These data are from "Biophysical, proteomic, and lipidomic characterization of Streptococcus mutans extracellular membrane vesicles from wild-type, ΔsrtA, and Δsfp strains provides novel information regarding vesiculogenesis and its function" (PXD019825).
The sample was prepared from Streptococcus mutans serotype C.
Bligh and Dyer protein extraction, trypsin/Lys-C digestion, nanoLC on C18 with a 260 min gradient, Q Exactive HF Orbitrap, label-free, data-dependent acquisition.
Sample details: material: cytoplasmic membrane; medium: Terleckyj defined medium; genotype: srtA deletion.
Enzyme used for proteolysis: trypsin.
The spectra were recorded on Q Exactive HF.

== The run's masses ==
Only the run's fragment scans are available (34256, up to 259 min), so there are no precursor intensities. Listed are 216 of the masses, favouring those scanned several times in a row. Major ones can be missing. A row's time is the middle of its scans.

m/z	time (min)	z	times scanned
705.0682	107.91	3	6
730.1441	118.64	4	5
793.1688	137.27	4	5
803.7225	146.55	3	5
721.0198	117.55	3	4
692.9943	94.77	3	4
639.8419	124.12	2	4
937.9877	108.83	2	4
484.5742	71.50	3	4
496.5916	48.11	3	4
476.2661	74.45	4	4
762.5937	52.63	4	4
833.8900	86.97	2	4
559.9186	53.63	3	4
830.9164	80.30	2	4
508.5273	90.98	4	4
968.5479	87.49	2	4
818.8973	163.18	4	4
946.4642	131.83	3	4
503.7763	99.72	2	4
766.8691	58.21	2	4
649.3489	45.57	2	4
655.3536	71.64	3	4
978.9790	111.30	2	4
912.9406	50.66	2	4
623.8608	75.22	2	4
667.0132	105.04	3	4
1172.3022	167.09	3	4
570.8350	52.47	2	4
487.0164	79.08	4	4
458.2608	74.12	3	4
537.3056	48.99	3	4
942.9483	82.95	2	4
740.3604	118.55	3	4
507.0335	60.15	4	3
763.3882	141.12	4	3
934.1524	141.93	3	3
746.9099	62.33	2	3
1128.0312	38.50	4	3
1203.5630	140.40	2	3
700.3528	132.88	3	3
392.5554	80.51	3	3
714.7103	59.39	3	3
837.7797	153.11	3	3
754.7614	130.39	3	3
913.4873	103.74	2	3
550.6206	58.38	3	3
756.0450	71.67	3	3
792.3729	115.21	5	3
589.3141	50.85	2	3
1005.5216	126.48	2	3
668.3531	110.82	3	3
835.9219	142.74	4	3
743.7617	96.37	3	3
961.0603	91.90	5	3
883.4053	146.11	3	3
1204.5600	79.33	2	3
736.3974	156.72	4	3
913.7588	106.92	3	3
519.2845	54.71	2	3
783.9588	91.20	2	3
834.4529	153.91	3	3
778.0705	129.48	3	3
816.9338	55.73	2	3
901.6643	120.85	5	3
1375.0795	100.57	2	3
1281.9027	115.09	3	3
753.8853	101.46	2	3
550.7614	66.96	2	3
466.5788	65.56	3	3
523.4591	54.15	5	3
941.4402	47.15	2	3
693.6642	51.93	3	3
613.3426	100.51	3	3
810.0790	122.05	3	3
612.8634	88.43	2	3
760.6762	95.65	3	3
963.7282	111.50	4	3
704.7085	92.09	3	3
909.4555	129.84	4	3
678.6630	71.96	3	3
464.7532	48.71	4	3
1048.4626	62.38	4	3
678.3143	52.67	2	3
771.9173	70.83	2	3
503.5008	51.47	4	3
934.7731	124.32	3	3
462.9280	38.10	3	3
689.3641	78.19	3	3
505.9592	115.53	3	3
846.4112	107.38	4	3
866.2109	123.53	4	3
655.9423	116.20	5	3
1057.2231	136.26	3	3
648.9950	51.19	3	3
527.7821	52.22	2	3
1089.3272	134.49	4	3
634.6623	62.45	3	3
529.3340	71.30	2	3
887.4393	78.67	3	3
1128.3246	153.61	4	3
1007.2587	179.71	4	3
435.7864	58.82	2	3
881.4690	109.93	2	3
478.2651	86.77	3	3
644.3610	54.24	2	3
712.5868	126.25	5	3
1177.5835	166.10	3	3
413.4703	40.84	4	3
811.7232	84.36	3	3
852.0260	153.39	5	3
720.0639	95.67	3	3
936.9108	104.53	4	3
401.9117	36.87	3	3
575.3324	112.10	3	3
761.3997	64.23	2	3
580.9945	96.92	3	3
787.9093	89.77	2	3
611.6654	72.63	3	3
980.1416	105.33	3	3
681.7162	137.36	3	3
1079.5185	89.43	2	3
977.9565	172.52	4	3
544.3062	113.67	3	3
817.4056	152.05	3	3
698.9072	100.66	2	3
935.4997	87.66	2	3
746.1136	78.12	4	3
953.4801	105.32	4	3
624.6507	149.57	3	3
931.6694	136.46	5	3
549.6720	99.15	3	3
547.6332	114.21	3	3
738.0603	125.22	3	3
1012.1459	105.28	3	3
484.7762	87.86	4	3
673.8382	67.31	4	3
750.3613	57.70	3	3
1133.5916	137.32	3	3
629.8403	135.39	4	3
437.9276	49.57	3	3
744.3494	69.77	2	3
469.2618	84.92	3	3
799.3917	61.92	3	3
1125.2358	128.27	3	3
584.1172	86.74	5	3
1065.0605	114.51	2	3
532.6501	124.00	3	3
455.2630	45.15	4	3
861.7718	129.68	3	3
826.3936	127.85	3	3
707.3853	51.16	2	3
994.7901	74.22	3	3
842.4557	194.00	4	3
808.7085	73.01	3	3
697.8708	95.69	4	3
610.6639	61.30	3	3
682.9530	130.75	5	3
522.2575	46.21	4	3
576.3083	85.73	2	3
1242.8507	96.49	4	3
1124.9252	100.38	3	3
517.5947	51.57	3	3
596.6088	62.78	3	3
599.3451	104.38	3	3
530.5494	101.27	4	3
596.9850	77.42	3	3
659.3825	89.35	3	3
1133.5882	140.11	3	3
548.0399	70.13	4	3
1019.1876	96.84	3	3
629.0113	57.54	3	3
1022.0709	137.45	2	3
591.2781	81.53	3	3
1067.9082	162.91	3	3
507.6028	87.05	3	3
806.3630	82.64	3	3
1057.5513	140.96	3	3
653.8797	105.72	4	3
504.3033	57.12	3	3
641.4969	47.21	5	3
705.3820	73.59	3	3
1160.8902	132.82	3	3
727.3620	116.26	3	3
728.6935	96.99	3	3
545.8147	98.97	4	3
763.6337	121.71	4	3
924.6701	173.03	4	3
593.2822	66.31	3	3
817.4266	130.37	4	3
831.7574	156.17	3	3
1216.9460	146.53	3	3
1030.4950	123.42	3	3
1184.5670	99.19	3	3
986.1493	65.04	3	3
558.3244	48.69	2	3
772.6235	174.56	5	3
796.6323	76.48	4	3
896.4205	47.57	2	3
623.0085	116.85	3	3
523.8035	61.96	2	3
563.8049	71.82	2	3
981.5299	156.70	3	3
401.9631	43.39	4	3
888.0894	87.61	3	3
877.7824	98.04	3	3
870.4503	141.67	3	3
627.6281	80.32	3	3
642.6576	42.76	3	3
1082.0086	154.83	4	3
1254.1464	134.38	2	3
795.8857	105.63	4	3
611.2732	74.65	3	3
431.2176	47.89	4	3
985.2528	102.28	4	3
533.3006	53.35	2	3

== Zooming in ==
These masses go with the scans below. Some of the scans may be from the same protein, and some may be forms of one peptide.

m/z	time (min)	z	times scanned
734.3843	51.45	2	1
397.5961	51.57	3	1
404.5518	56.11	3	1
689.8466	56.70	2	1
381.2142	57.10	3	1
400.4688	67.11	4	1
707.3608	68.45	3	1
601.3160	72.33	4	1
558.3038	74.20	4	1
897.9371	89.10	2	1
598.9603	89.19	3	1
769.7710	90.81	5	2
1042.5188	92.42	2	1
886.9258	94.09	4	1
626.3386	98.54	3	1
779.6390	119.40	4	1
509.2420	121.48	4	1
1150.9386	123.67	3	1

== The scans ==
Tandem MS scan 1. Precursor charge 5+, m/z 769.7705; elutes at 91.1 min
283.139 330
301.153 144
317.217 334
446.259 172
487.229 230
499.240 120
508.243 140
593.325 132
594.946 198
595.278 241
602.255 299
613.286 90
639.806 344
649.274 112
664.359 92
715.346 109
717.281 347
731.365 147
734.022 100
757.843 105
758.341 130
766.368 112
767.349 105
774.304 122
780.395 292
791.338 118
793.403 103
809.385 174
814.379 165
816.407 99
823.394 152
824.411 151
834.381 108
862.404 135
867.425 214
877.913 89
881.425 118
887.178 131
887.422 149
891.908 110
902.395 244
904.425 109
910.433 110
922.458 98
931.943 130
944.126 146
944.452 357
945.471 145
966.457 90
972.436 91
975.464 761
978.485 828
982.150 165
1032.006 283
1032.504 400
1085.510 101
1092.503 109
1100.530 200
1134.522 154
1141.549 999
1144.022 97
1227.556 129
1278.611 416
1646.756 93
Peak assignments:
317.217	y(3)
446.259	y(4)
593.325	y(5)
664.359	y(6)
793.403	y(7)
978.485	y(9)
1141.549	y(10)
1278.611	y(11)
639.806	y(11)^2+
780.395	y(14)^2+
867.425	y(16)^2+
931.943	y(17)^2+
975.464	y(18)^2+
1032.006	y(19)^2+
1100.530	y(20)^2+
734.022	y(20)^3+
910.433	y(25)^3+
944.126	y(26)^3+
301.153	b(3)
487.229	b(4)
602.255	b(5)
717.281	b(6)
774.304	b(7)
902.395	b(8)
508.243	b(9)^2+
823.394	b(15)^2+
891.908	b(16)^2+
594.946	b(16)^3+
1227.556	b(23)^2+
904.425	y(8)-NH3
966.457	y(18)-H2O^2+
283.139	b(3)-H2O
499.240	b(9)-H2O^2+
757.843	b(14)-H2O^2+
758.341	b(14)-NH3^2+
814.379	b(15)-H2O^2+
1134.522	b(21)-H2O^2+
766.368	precursor-NH3^5+
595.278	b(16)^3+ M+1
944.452	y(26)^3+ M+1
1032.504	y(19)^2+ M+1
Proposed peptide: DGKWDDGKLTEDATLHISESSPALHYGQEAFEGLK - high, 99%
Protein: Branched-chain-amino-acid aminotransferase (IGS65_002285, A0AAX1K3V3)

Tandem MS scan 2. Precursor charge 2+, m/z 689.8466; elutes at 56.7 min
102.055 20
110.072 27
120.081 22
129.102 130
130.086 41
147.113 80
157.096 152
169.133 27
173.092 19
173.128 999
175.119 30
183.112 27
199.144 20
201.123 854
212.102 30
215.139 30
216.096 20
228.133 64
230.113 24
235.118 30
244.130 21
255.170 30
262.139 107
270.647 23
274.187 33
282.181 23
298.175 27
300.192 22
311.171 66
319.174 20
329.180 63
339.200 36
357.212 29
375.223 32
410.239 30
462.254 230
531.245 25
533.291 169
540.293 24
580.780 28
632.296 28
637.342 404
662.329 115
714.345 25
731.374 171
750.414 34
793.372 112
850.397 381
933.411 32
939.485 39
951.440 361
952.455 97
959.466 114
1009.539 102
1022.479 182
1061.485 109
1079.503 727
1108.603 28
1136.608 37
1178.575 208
Peak assignments:
147.113	y(1)
262.139	y(2)
375.223	y(3)
462.254	y(4)
533.291	y(5)
662.329	y(6)
793.372	y(7)
850.397	y(8)
951.440	y(9)
1022.479	y(10)
1079.503	y(11)
1178.575	y(12)
201.123	b(2)
300.192	b(3)
357.212	b(4)
129.102	y(1)-H2O
130.086	y(1)-NH3
244.130	y(2)-H2O
1061.485	y(11)-H2O
531.245	y(11)-H2O^2+
580.780	y(12)-H2O^2+
183.112	b(2)-H2O
282.181	b(3)-H2O
339.200	b(4)-H2O
410.239	b(5)-H2O
173.128	a(2)
157.096	internal VG
173.092	internal AT
212.102	internal GAT-H2O
228.133	internal VGA
230.113	internal GAT
329.180	internal VGAT
102.055	E immonium
Proposed peptide: SLVGATGMEASLDK - high, 99%
Protein: Penicillin-binding protein PBP2X (pbp2x, A0AAX1K0V7)
Probable co-eluting peptide: KNM(ox)IEVPMVGTTIPHEVR, 3+, precursor 689.70. Ions: y(1) 175.119, y(2) 274.187, y(5) 637.342, b(6) 731.374, b(8) 959.466, y(9) 1009.539, y(10) 1108.603

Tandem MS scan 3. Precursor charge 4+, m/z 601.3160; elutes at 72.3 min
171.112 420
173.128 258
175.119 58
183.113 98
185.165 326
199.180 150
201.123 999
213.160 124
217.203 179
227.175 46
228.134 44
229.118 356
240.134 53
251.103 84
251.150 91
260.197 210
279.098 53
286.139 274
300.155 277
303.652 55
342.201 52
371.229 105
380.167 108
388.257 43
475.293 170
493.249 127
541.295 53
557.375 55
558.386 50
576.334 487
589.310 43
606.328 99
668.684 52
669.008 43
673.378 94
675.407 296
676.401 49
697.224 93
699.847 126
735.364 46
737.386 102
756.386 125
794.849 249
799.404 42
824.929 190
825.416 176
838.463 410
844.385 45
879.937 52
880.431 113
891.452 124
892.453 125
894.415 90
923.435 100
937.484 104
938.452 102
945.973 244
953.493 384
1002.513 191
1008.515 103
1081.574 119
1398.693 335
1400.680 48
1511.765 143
Peak assignments:
260.197	y(2)
388.257	y(3)
475.293	y(4)
576.334	y(5)
675.407	y(6)
838.463	y(7)
953.493	y(8)
1081.574	y(9)
541.295	y(9)^2+
1398.693	y(12)
699.847	y(12)^2+
1511.765	y(13)
756.386	y(13)^2+
824.929	y(14)^2+
945.973	y(16)^2+
1002.513	y(17)^2+
668.684	y(17)^3+
171.112	b(2)
286.139	b(3)
891.452	b(8)
371.229	y(3)-NH3
879.937	y(15)-H2O^2+
880.431	y(15)-NH3^2+
737.386	b(7)-NH3
173.128	internal VT-CO
183.113	internal VT-H2O
199.180	internal IL-CO
201.123	internal VT
227.175	internal IL
228.134	internal LN
229.118	internal DI
251.103	internal DY-CO
251.150	internal HL
279.098	internal DY
300.155	internal ADI
342.201	internal DIL
380.167	internal NQH
493.249	internal LNQH
892.453	b(8) M+1
Proposed peptide: VADILNQHLGMEKDYVTSQLK - high, 99%
Protein: Penicillin-binding protein PBP2X (pbp2x, A0AAX1K0V7)

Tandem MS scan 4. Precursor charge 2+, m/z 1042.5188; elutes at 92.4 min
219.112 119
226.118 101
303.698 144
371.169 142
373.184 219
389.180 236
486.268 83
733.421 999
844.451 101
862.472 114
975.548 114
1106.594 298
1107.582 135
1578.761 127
Peak assignments:
733.421	y(6)
862.472	y(7)
975.548	y(8)
1106.594	y(9)
1578.761	y(14)
219.112	b(2)
844.451	y(7)-H2O
389.180	b(4)-H2O
226.118	internal PQ
373.184	internal PQF
486.268	internal PQFI
Proposed peptide: AFTSVSNDGVMLEPQFITK - fairly high, 90%
Protein: Penicillin-binding protein PBP2X (pbp2x, A0AAX1K0V7)

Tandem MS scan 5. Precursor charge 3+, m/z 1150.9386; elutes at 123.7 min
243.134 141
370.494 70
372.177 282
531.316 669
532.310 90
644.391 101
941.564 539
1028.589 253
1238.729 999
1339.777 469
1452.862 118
Peak assignments:
531.316	y(5)
644.391	y(6)
941.564	y(9)
1028.589	y(10)
1238.729	y(12)
1339.777	y(13)
1452.862	y(14)
243.134	b(2)
372.177	b(3)
Proposed peptide: IEEVGSANFFGITKDNEFITPLSPSILPSVTK - fairly high, 90%
Protein: Branched-chain-amino-acid aminotransferase (IGS65_002285, A0AAX1K3V3)

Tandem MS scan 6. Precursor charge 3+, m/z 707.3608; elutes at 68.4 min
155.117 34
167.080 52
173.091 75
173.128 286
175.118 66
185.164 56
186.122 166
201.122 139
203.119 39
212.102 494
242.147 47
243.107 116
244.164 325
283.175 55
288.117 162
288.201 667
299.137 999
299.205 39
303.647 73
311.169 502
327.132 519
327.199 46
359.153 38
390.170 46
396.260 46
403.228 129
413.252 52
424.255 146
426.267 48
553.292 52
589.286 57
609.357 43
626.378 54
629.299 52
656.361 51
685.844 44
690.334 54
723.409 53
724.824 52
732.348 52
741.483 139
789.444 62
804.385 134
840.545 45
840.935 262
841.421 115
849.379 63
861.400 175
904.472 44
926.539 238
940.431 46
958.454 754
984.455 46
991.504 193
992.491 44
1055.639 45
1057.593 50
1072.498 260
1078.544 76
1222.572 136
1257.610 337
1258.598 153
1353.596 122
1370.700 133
Peak assignments:
175.118	y(1)
288.201	y(2)
403.228	y(3)
589.286	y(5)
690.334	y(6)
804.385	y(7)
861.400	y(8)
958.454	y(9)
1072.498	y(10)
1257.610	y(12)
1370.700	y(13)
685.844	y(13)^2+
840.935	y(16)^2+
327.132	b(2)
940.431	y(9)-H2O
299.137	a(2)
186.122	internal GK
212.102	internal PN
299.205	internal IGK
311.169	internal PNV
327.199	internal NVI
413.252	internal IGKN
424.255	internal LPNV
Proposed peptide: YYLPNVIGKNPGNTADDLR - high, 99%
Protein: Penicillin-binding protein PBP2X (pbp2x, A0AAX1K0V7)
Probable co-eluting peptide: TADATNVTGIIIPK, 2+, precursor 707.40. Ions: b(2) 173.091, y(2) 244.164, b(3) 288.117, b(4) 359.153, y(7) 741.483, y(8) 840.545, y(10) 1055.639

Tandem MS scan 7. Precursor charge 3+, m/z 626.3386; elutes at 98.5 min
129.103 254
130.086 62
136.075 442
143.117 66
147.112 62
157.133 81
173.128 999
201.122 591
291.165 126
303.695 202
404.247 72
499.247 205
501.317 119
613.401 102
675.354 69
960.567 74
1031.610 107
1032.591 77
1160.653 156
Relative to scan 2, the neutral mass is about 498.32 Da heavier. The peaks in common include that scan's b(2) and y(1). Shifted by that mass: that scan's y(4) to 960.567 (y(9) here), y(5) to 1031.610 (y(10) here), y(6) to 1160.653 (y(11) here).
Peak assignments:
147.112	y(1)
291.165	y(3)
404.247	y(4)
960.567	y(9)
1031.610	y(10)
1160.653	y(11)
201.122	b(2)
129.103	y(1)-H2O
130.086	y(1)-NH3
173.128	a(2)
Proposed peptide: SLVGATGMEASLDKILSGK - fairly high, 90%
Protein: Penicillin-binding protein PBP2X (pbp2x, A0AAX1K0V7)

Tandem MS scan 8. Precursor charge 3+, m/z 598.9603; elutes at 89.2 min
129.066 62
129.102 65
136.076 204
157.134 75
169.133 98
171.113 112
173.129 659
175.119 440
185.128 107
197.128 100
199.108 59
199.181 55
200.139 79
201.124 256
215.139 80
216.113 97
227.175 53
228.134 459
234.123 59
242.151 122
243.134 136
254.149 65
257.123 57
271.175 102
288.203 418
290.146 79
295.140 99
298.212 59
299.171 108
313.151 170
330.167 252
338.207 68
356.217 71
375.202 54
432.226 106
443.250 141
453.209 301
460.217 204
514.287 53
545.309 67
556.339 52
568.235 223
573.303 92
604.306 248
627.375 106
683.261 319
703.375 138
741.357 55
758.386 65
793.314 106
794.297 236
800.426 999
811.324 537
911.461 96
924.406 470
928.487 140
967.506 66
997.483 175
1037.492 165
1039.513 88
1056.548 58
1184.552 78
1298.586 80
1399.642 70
Peak assignments:
175.119	y(1)
290.146	y(2)
453.209	y(3)
568.235	y(4)
683.261	y(5)
811.324	y(6)
924.406	y(7)
1037.492	y(8)
1184.552	y(9)
1298.586	y(10)
1399.642	y(11)
228.134	b(3)
299.171	b(4)
758.386	b(8)
793.314	y(6)-H2O
794.297	y(6)-NH3
741.357	b(8)-NH3
200.139	a(3)
271.175	a(4)
242.151	internal GLA
295.140	internal PTN-H2O
313.151	internal PTN
375.202	internal NFL
460.217	internal PTNF
573.303	internal PTNFL
136.076	Y immonium
Proposed peptide: GGLAPTNFLIQDDYDR - high, 99%
Protein: Branched-chain-amino-acid aminotransferase (IGS65_002285, A0AAX1K3V3)
Probable co-eluting peptide: SLEIIALQQPVSNDLR, 3+, precursor 599.34. Ions: b(2) 201.124, y(2) 288.203, b(3) 330.167, b(4) 443.250, y(5) 604.306, b(6) 627.375, y(6) 703.375, y(7) 800.426, y(8) 928.487, y(9) 1056.548

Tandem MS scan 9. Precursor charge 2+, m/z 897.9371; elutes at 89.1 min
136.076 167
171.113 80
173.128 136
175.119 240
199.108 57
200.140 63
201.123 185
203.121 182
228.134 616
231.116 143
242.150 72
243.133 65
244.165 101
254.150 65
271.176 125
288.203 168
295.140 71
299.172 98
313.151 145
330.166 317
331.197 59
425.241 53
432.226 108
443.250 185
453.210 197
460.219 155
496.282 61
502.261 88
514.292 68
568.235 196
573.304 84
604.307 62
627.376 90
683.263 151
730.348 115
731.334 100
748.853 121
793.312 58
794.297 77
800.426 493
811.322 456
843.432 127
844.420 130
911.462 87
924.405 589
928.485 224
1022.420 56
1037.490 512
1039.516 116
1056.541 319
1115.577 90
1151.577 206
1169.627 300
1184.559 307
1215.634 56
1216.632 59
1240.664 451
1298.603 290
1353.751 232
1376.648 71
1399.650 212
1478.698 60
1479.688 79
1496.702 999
The same neutral mass as scan 8, at another charge and at about the same time. Recurring here: scan 8's y(4), y(5), y(6), y(7), y(8), y(9), y(10) and y(11).
Peak assignments:
175.119	y(1)
453.210	y(3)
568.235	y(4)
683.263	y(5)
811.322	y(6)
924.405	y(7)
1037.490	y(8)
1184.559	y(9)
1298.603	y(10)
1399.650	y(11)
1496.702	y(12)
748.853	y(12)^2+
228.134	b(3)
299.172	b(4)
793.312	y(6)-H2O
794.297	y(6)-NH3
1478.698	y(12)-H2O
1479.688	y(12)-NH3
200.140	a(3)
271.176	a(4)
171.113	internal GL
199.108	internal PT
242.150	internal IQ
295.140	internal PTN-H2O
313.151	internal PTN
460.219	internal PTNF
573.304	internal PTNFL
136.076	Y immonium
Proposed peptide: GGLAPTNFLIQDDYDR - high, 99%
Protein: Branched-chain-amino-acid aminotransferase (IGS65_002285, A0AAX1K3V3)

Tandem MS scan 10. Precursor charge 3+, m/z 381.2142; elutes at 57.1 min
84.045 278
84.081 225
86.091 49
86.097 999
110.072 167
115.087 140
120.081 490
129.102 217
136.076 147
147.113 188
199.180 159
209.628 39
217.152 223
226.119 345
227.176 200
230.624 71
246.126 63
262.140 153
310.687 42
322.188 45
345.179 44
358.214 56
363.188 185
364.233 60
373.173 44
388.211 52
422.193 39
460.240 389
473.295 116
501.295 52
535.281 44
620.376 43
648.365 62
Peak assignments:
147.113	y(1)
262.140	y(2)
363.188	y(3)
460.240	y(4)
230.624	y(4)^2+
227.176	b(2)
358.214	b(3)
129.102	y(1)-H2O
345.179	y(3)-H2O
199.180	a(2)
226.119	internal PQ
84.045	Q-NH3 immonium
84.081	K-NH3 immonium
86.097	L/I immonium
Proposed peptide: LLMPQVPTDK - high, 99%
Protein: Branched-chain-amino-acid aminotransferase (IGS65_002285, A0AAX1K3V3)

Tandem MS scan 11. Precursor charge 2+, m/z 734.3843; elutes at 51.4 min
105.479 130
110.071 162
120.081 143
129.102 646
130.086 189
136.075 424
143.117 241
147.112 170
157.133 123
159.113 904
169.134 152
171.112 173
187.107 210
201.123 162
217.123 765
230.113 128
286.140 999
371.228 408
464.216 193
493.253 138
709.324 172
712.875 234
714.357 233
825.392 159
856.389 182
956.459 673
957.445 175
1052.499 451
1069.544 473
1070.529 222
Against scan 3, the neutral mass is about 934.48 Da lighter. The peaks in common include that scan's b(2) and b(3). Moved by the same mass: scan 3's y(12) to 464.216 (y(4) here).
Peak assignments:
147.112	y(1)
464.216	y(4)
714.357	y(6)
956.459	y(8)
1069.544	y(9)
171.112	b(2)
286.140	b(3)
129.102	y(1)-H2O
130.086	y(1)-NH3
825.392	y(7)-NH3
143.117	a(2)
493.253	internal LNQH
110.071	H immonium
Proposed peptide: VADILNQHLGMEK - high, 99%
Protein: Penicillin-binding protein PBP2X (pbp2x, A0AAX1K0V7)

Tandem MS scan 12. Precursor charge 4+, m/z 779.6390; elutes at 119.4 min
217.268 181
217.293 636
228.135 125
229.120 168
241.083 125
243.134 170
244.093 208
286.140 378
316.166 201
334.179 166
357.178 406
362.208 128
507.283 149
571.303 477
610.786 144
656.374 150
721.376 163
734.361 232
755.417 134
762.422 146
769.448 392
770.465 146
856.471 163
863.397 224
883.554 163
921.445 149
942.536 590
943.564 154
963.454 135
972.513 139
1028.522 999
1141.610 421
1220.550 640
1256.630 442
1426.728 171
Peak assignments:
571.303	y(5)
755.417	y(7)
856.471	y(8)
1028.522	y(10)
1141.610	y(11)
1256.630	y(12)
1426.728	y(14)
734.361	b(6)
863.397	b(7)
1220.550	b(10)
610.786	b(10)^2+
334.179	y(6)-NH3^2+
921.445	b(17)-H2O^2+
229.120	internal VE
243.134	internal EI
244.093	internal DAG
286.140	internal VAD
357.178	internal VADA
Proposed peptide: YMKDPVEVEEIVADAGLDIGDTAIGMHVK - fairly high, 90%
Protein: UPF0340 protein SMU_87 (SMU_87, Q8DWG8)

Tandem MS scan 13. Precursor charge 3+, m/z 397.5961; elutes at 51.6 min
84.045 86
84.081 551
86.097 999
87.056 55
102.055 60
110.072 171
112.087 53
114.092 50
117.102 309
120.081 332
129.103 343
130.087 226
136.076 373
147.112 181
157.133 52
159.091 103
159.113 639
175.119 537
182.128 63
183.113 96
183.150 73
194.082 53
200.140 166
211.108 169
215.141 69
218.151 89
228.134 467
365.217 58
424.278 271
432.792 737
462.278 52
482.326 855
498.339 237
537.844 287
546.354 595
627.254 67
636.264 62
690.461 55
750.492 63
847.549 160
Peak assignments:
175.119	y(1)
498.339	y(4)
432.792	y(7)^2+
482.326	y(8)^2+
546.354	y(9)^2+
228.134	b(2)
750.492	y(6)-NH3
847.549	y(7)-NH3
424.278	y(7)-NH3^2+
537.844	y(9)-NH3^2+
211.108	b(2)-NH3
200.140	a(2)
690.461	internal PLRPLL
84.045	Q-NH3 immonium
86.097	L/I immonium
112.087	R-NH3 immonium
Proposed peptide: VQVPLRPLLR - high, 99%
Protein: UPF0340 protein SMU_87 (SMU_87, Q8DWG8)

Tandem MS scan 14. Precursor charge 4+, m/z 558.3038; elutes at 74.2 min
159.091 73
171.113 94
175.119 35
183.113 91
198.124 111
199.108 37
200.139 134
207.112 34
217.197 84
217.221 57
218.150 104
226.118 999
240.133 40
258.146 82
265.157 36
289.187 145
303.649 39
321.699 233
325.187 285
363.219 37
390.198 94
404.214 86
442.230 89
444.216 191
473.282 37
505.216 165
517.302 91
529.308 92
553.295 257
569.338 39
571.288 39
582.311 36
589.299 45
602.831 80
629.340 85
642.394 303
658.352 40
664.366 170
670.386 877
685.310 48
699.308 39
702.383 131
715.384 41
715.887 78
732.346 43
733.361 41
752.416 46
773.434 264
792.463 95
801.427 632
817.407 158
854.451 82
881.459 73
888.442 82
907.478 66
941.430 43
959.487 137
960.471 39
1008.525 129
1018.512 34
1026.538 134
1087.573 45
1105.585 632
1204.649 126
Peak assignments:
218.150	y(2)
289.187	y(3)
404.214	y(4)
517.302	y(5)
664.366	y(6)
792.463	y(7)
907.478	y(8)
1008.525	y(9)
1105.585	y(10)
553.295	y(10)^2+
1204.649	y(11)
602.831	y(11)^2+
715.384	y(13)^2+
444.216	b(4)
670.386	b(6)
801.427	b(7)
1026.538	b(9)
200.139	y(2)-H2O
1087.573	y(10)-H2O
658.352	y(12)-NH3^2+
881.459	b(8)-NH3
642.394	a(6)
773.434	a(7)
171.113	internal PT-CO
198.124	internal PQ-CO
199.108	internal PT
226.118	internal PQ
325.187	internal PQV
442.230	internal PTDK
589.299	internal PTDKF
702.383	internal PTDKFI
Proposed peptide: TADRLLMPQVPTDKFIDAAK - high, 99%
Protein: Branched-chain-amino-acid aminotransferase (IGS65_002285, A0AAX1K3V3)

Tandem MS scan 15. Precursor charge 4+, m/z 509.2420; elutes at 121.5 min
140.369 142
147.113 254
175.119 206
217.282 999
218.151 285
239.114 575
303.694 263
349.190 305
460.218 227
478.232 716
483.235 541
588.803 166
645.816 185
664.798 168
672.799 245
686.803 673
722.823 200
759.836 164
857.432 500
Peak assignments: no assignments
Proposed peptide: unassigned

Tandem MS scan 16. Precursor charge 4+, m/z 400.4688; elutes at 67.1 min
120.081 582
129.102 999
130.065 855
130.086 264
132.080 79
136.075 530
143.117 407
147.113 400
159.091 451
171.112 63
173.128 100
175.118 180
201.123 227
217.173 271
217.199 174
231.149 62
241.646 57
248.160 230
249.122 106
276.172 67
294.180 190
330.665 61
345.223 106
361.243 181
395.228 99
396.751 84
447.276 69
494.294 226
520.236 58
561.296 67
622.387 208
Peak assignments:
147.113	y(1)
294.180	y(2)
395.228	y(3)
494.294	y(4)
622.387	y(5)
396.751	y(7)^2+
447.276	y(8)^2+
276.172	b(2)
520.236	b(4)
129.102	y(1)-H2O
130.086	y(1)-NH3
120.081	F immonium
159.091	W immonium
Proposed peptide: KFEDWTGIKVTFK - high, 99%
Protein: Penicillin-binding protein PBP2X (pbp2x, A0AAX1K0V7)

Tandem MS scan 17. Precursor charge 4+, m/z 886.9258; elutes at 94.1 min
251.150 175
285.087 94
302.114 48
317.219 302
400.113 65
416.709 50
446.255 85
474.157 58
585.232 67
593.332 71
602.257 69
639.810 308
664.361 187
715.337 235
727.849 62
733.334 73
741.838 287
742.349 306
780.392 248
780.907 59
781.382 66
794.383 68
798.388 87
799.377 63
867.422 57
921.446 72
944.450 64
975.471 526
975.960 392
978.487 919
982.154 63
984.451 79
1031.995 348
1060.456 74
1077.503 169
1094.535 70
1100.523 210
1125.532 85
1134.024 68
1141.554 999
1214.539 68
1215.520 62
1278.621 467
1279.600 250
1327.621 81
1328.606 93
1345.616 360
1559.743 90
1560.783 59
Against scan 1, the neutral mass is about 300.14 Da lighter. Shared peaks include that scan's y(10), y(11), y(11)^2+, y(14)^2+, y(16)^2+, y(18)^2+, y(19)^2+ and y(20)^2+. Shifted by that mass, divided by the ion's charge: scan 1's b(5) to 302.114 (b(2) here), b(7) to 474.157 (b(4) here), b(8) to 602.257 (b(5) here), b(16)^2+ to 741.838 (b(13)^2+ here), b(23)^2+ to 1077.503 (b(20)^2+ here).
Peak assignments:
317.219	y(3)
446.255	y(4)
593.332	y(5)
664.361	y(6)
978.487	y(9)
1141.554	y(10)
1278.621	y(11)
639.810	y(11)^2+
780.392	y(14)^2+
867.422	y(16)^2+
975.471	y(18)^2+
1031.995	y(19)^2+
1100.523	y(20)^2+
302.114	b(2)
474.157	b(4)
602.257	b(5)
715.337	b(6)
1060.456	b(9)
1345.616	b(12)
741.838	b(13)^2+
798.388	b(14)^2+
1077.503	b(20)^2+
1134.024	b(21)^2+
585.232	b(5)-NH3
799.377	b(7)-NH3
1214.539	b(11)-H2O
1215.520	b(11)-NH3
1327.621	b(12)-H2O
1328.606	b(12)-NH3
733.334	b(13)-NH3^2+
984.451	b(18)-H2O^2+
1125.532	b(21)-NH3^2+
251.150	internal LH
Proposed peptide: WDDGKLTEDATLHISESSPALHYGQEAFEGLK - high, 99%
Protein: Branched-chain-amino-acid aminotransferase (IGS65_002285, A0AAX1K3V3)

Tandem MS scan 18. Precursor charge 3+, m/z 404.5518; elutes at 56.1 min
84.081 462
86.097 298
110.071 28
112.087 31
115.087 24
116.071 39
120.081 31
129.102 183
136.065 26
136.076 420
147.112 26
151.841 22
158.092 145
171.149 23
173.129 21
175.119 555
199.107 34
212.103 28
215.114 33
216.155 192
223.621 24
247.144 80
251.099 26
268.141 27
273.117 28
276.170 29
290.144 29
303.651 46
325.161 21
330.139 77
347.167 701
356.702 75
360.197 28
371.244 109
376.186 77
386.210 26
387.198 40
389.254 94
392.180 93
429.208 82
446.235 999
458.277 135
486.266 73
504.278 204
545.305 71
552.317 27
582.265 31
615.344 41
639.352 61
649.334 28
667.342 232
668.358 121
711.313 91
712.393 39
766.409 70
Peak assignments:
175.119	y(1)
290.144	y(2)
347.167	y(3)
446.235	y(4)
223.621	y(4)^2+
545.305	y(5)
276.170	b(2)
389.254	b(3)
504.278	b(4)
667.342	b(5)
766.409	b(6)
158.092	y(1)-NH3
273.117	y(2)-NH3
330.139	y(3)-NH3
429.208	y(4)-NH3
371.244	b(3)-H2O
486.266	b(4)-H2O
649.334	b(5)-H2O
639.352	a(5)
376.186	internal FLD
392.180	internal LDY
84.081	K-NH3 immonium
86.097	L/I immonium
112.087	R-NH3 immonium
120.081	F immonium
136.076	Y immonium
Proposed peptide: KFLDYVVGDR - high, 99%
Protein: Penicillin-binding protein PBP2X (pbp2x, A0AAX1K0V7)

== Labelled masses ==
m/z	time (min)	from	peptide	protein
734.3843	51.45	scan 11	VADILNQHLGMEK	pbp2x
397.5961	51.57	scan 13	VQVPLRPLLR	SMU_87
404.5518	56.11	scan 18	KFLDYVVGDR	pbp2x
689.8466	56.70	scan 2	SLVGATGMEASLDK	pbp2x
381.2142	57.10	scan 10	LLMPQVPTDK	Branched-chain-amino-acid aminotransferase (A0AAX1K3V3)
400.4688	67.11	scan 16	KFEDWTGIKVTFK	pbp2x
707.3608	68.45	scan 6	YYLPNVIGKNPGNTADDLR	pbp2x
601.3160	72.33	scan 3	VADILNQHLGMEKDYVTSQLK	pbp2x
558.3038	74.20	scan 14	TADRLLMPQVPTDKFIDAAK	Branched-chain-amino-acid aminotransferase (A0AAX1K3V3)
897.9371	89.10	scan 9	GGLAPTNFLIQDDYDR	Branched-chain-amino-acid aminotransferase (A0AAX1K3V3)
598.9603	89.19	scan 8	GGLAPTNFLIQDDYDR	Branched-chain-amino-acid aminotransferase (A0AAX1K3V3)
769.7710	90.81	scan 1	DGKWDDGKLTEDATLHISESSPALHYGQEAFEGLK	Branched-chain-amino-acid aminotransferase (A0AAX1K3V3)
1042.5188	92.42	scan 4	AFTSVSNDGVMLEPQFITK	pbp2x
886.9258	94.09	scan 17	WDDGKLTEDATLHISESSPALHYGQEAFEGLK	Branched-chain-amino-acid aminotransferase (A0AAX1K3V3)
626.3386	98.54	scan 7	SLVGATGMEASLDKILSGK	pbp2x
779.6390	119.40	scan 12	YMKDPVEVEEIVADAGLDIGDTAIGMHVK	SMU_87
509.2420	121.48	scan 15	not assigned	-
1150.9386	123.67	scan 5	IEEVGSANFFGITKDNEFITPLSPSILPSVTK	Branched-chain-amino-acid aminotransferase (A0AAX1K3V3)

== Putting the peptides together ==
- Scans 1, 5, 8, 9, 10, 14 and 17: 6 peptides of Branched-chain-amino-acid aminotransferase (IGS65_002285, A0AAX1K3V3). These scans cover residues 27-61, 85-104, 159-174 and 218-249 of its 341 residues.
- Scans 2, 3, 4, 6, 7, 11, 16 and 18: 8 peptides of Penicillin-binding protein PBP2X (pbp2x, A0AAX1K0V7). These scans cover residues 7-16, 123-143, 213-231, 466-484, 634-652 and 707-719 of its 749 residues.
- Scans 12 and 13: 2 peptides of UPF0340 protein SMU_87 (SMU_87, Q8DWG8). These scans cover residues 116-144 and 146-155 of its 187 residues.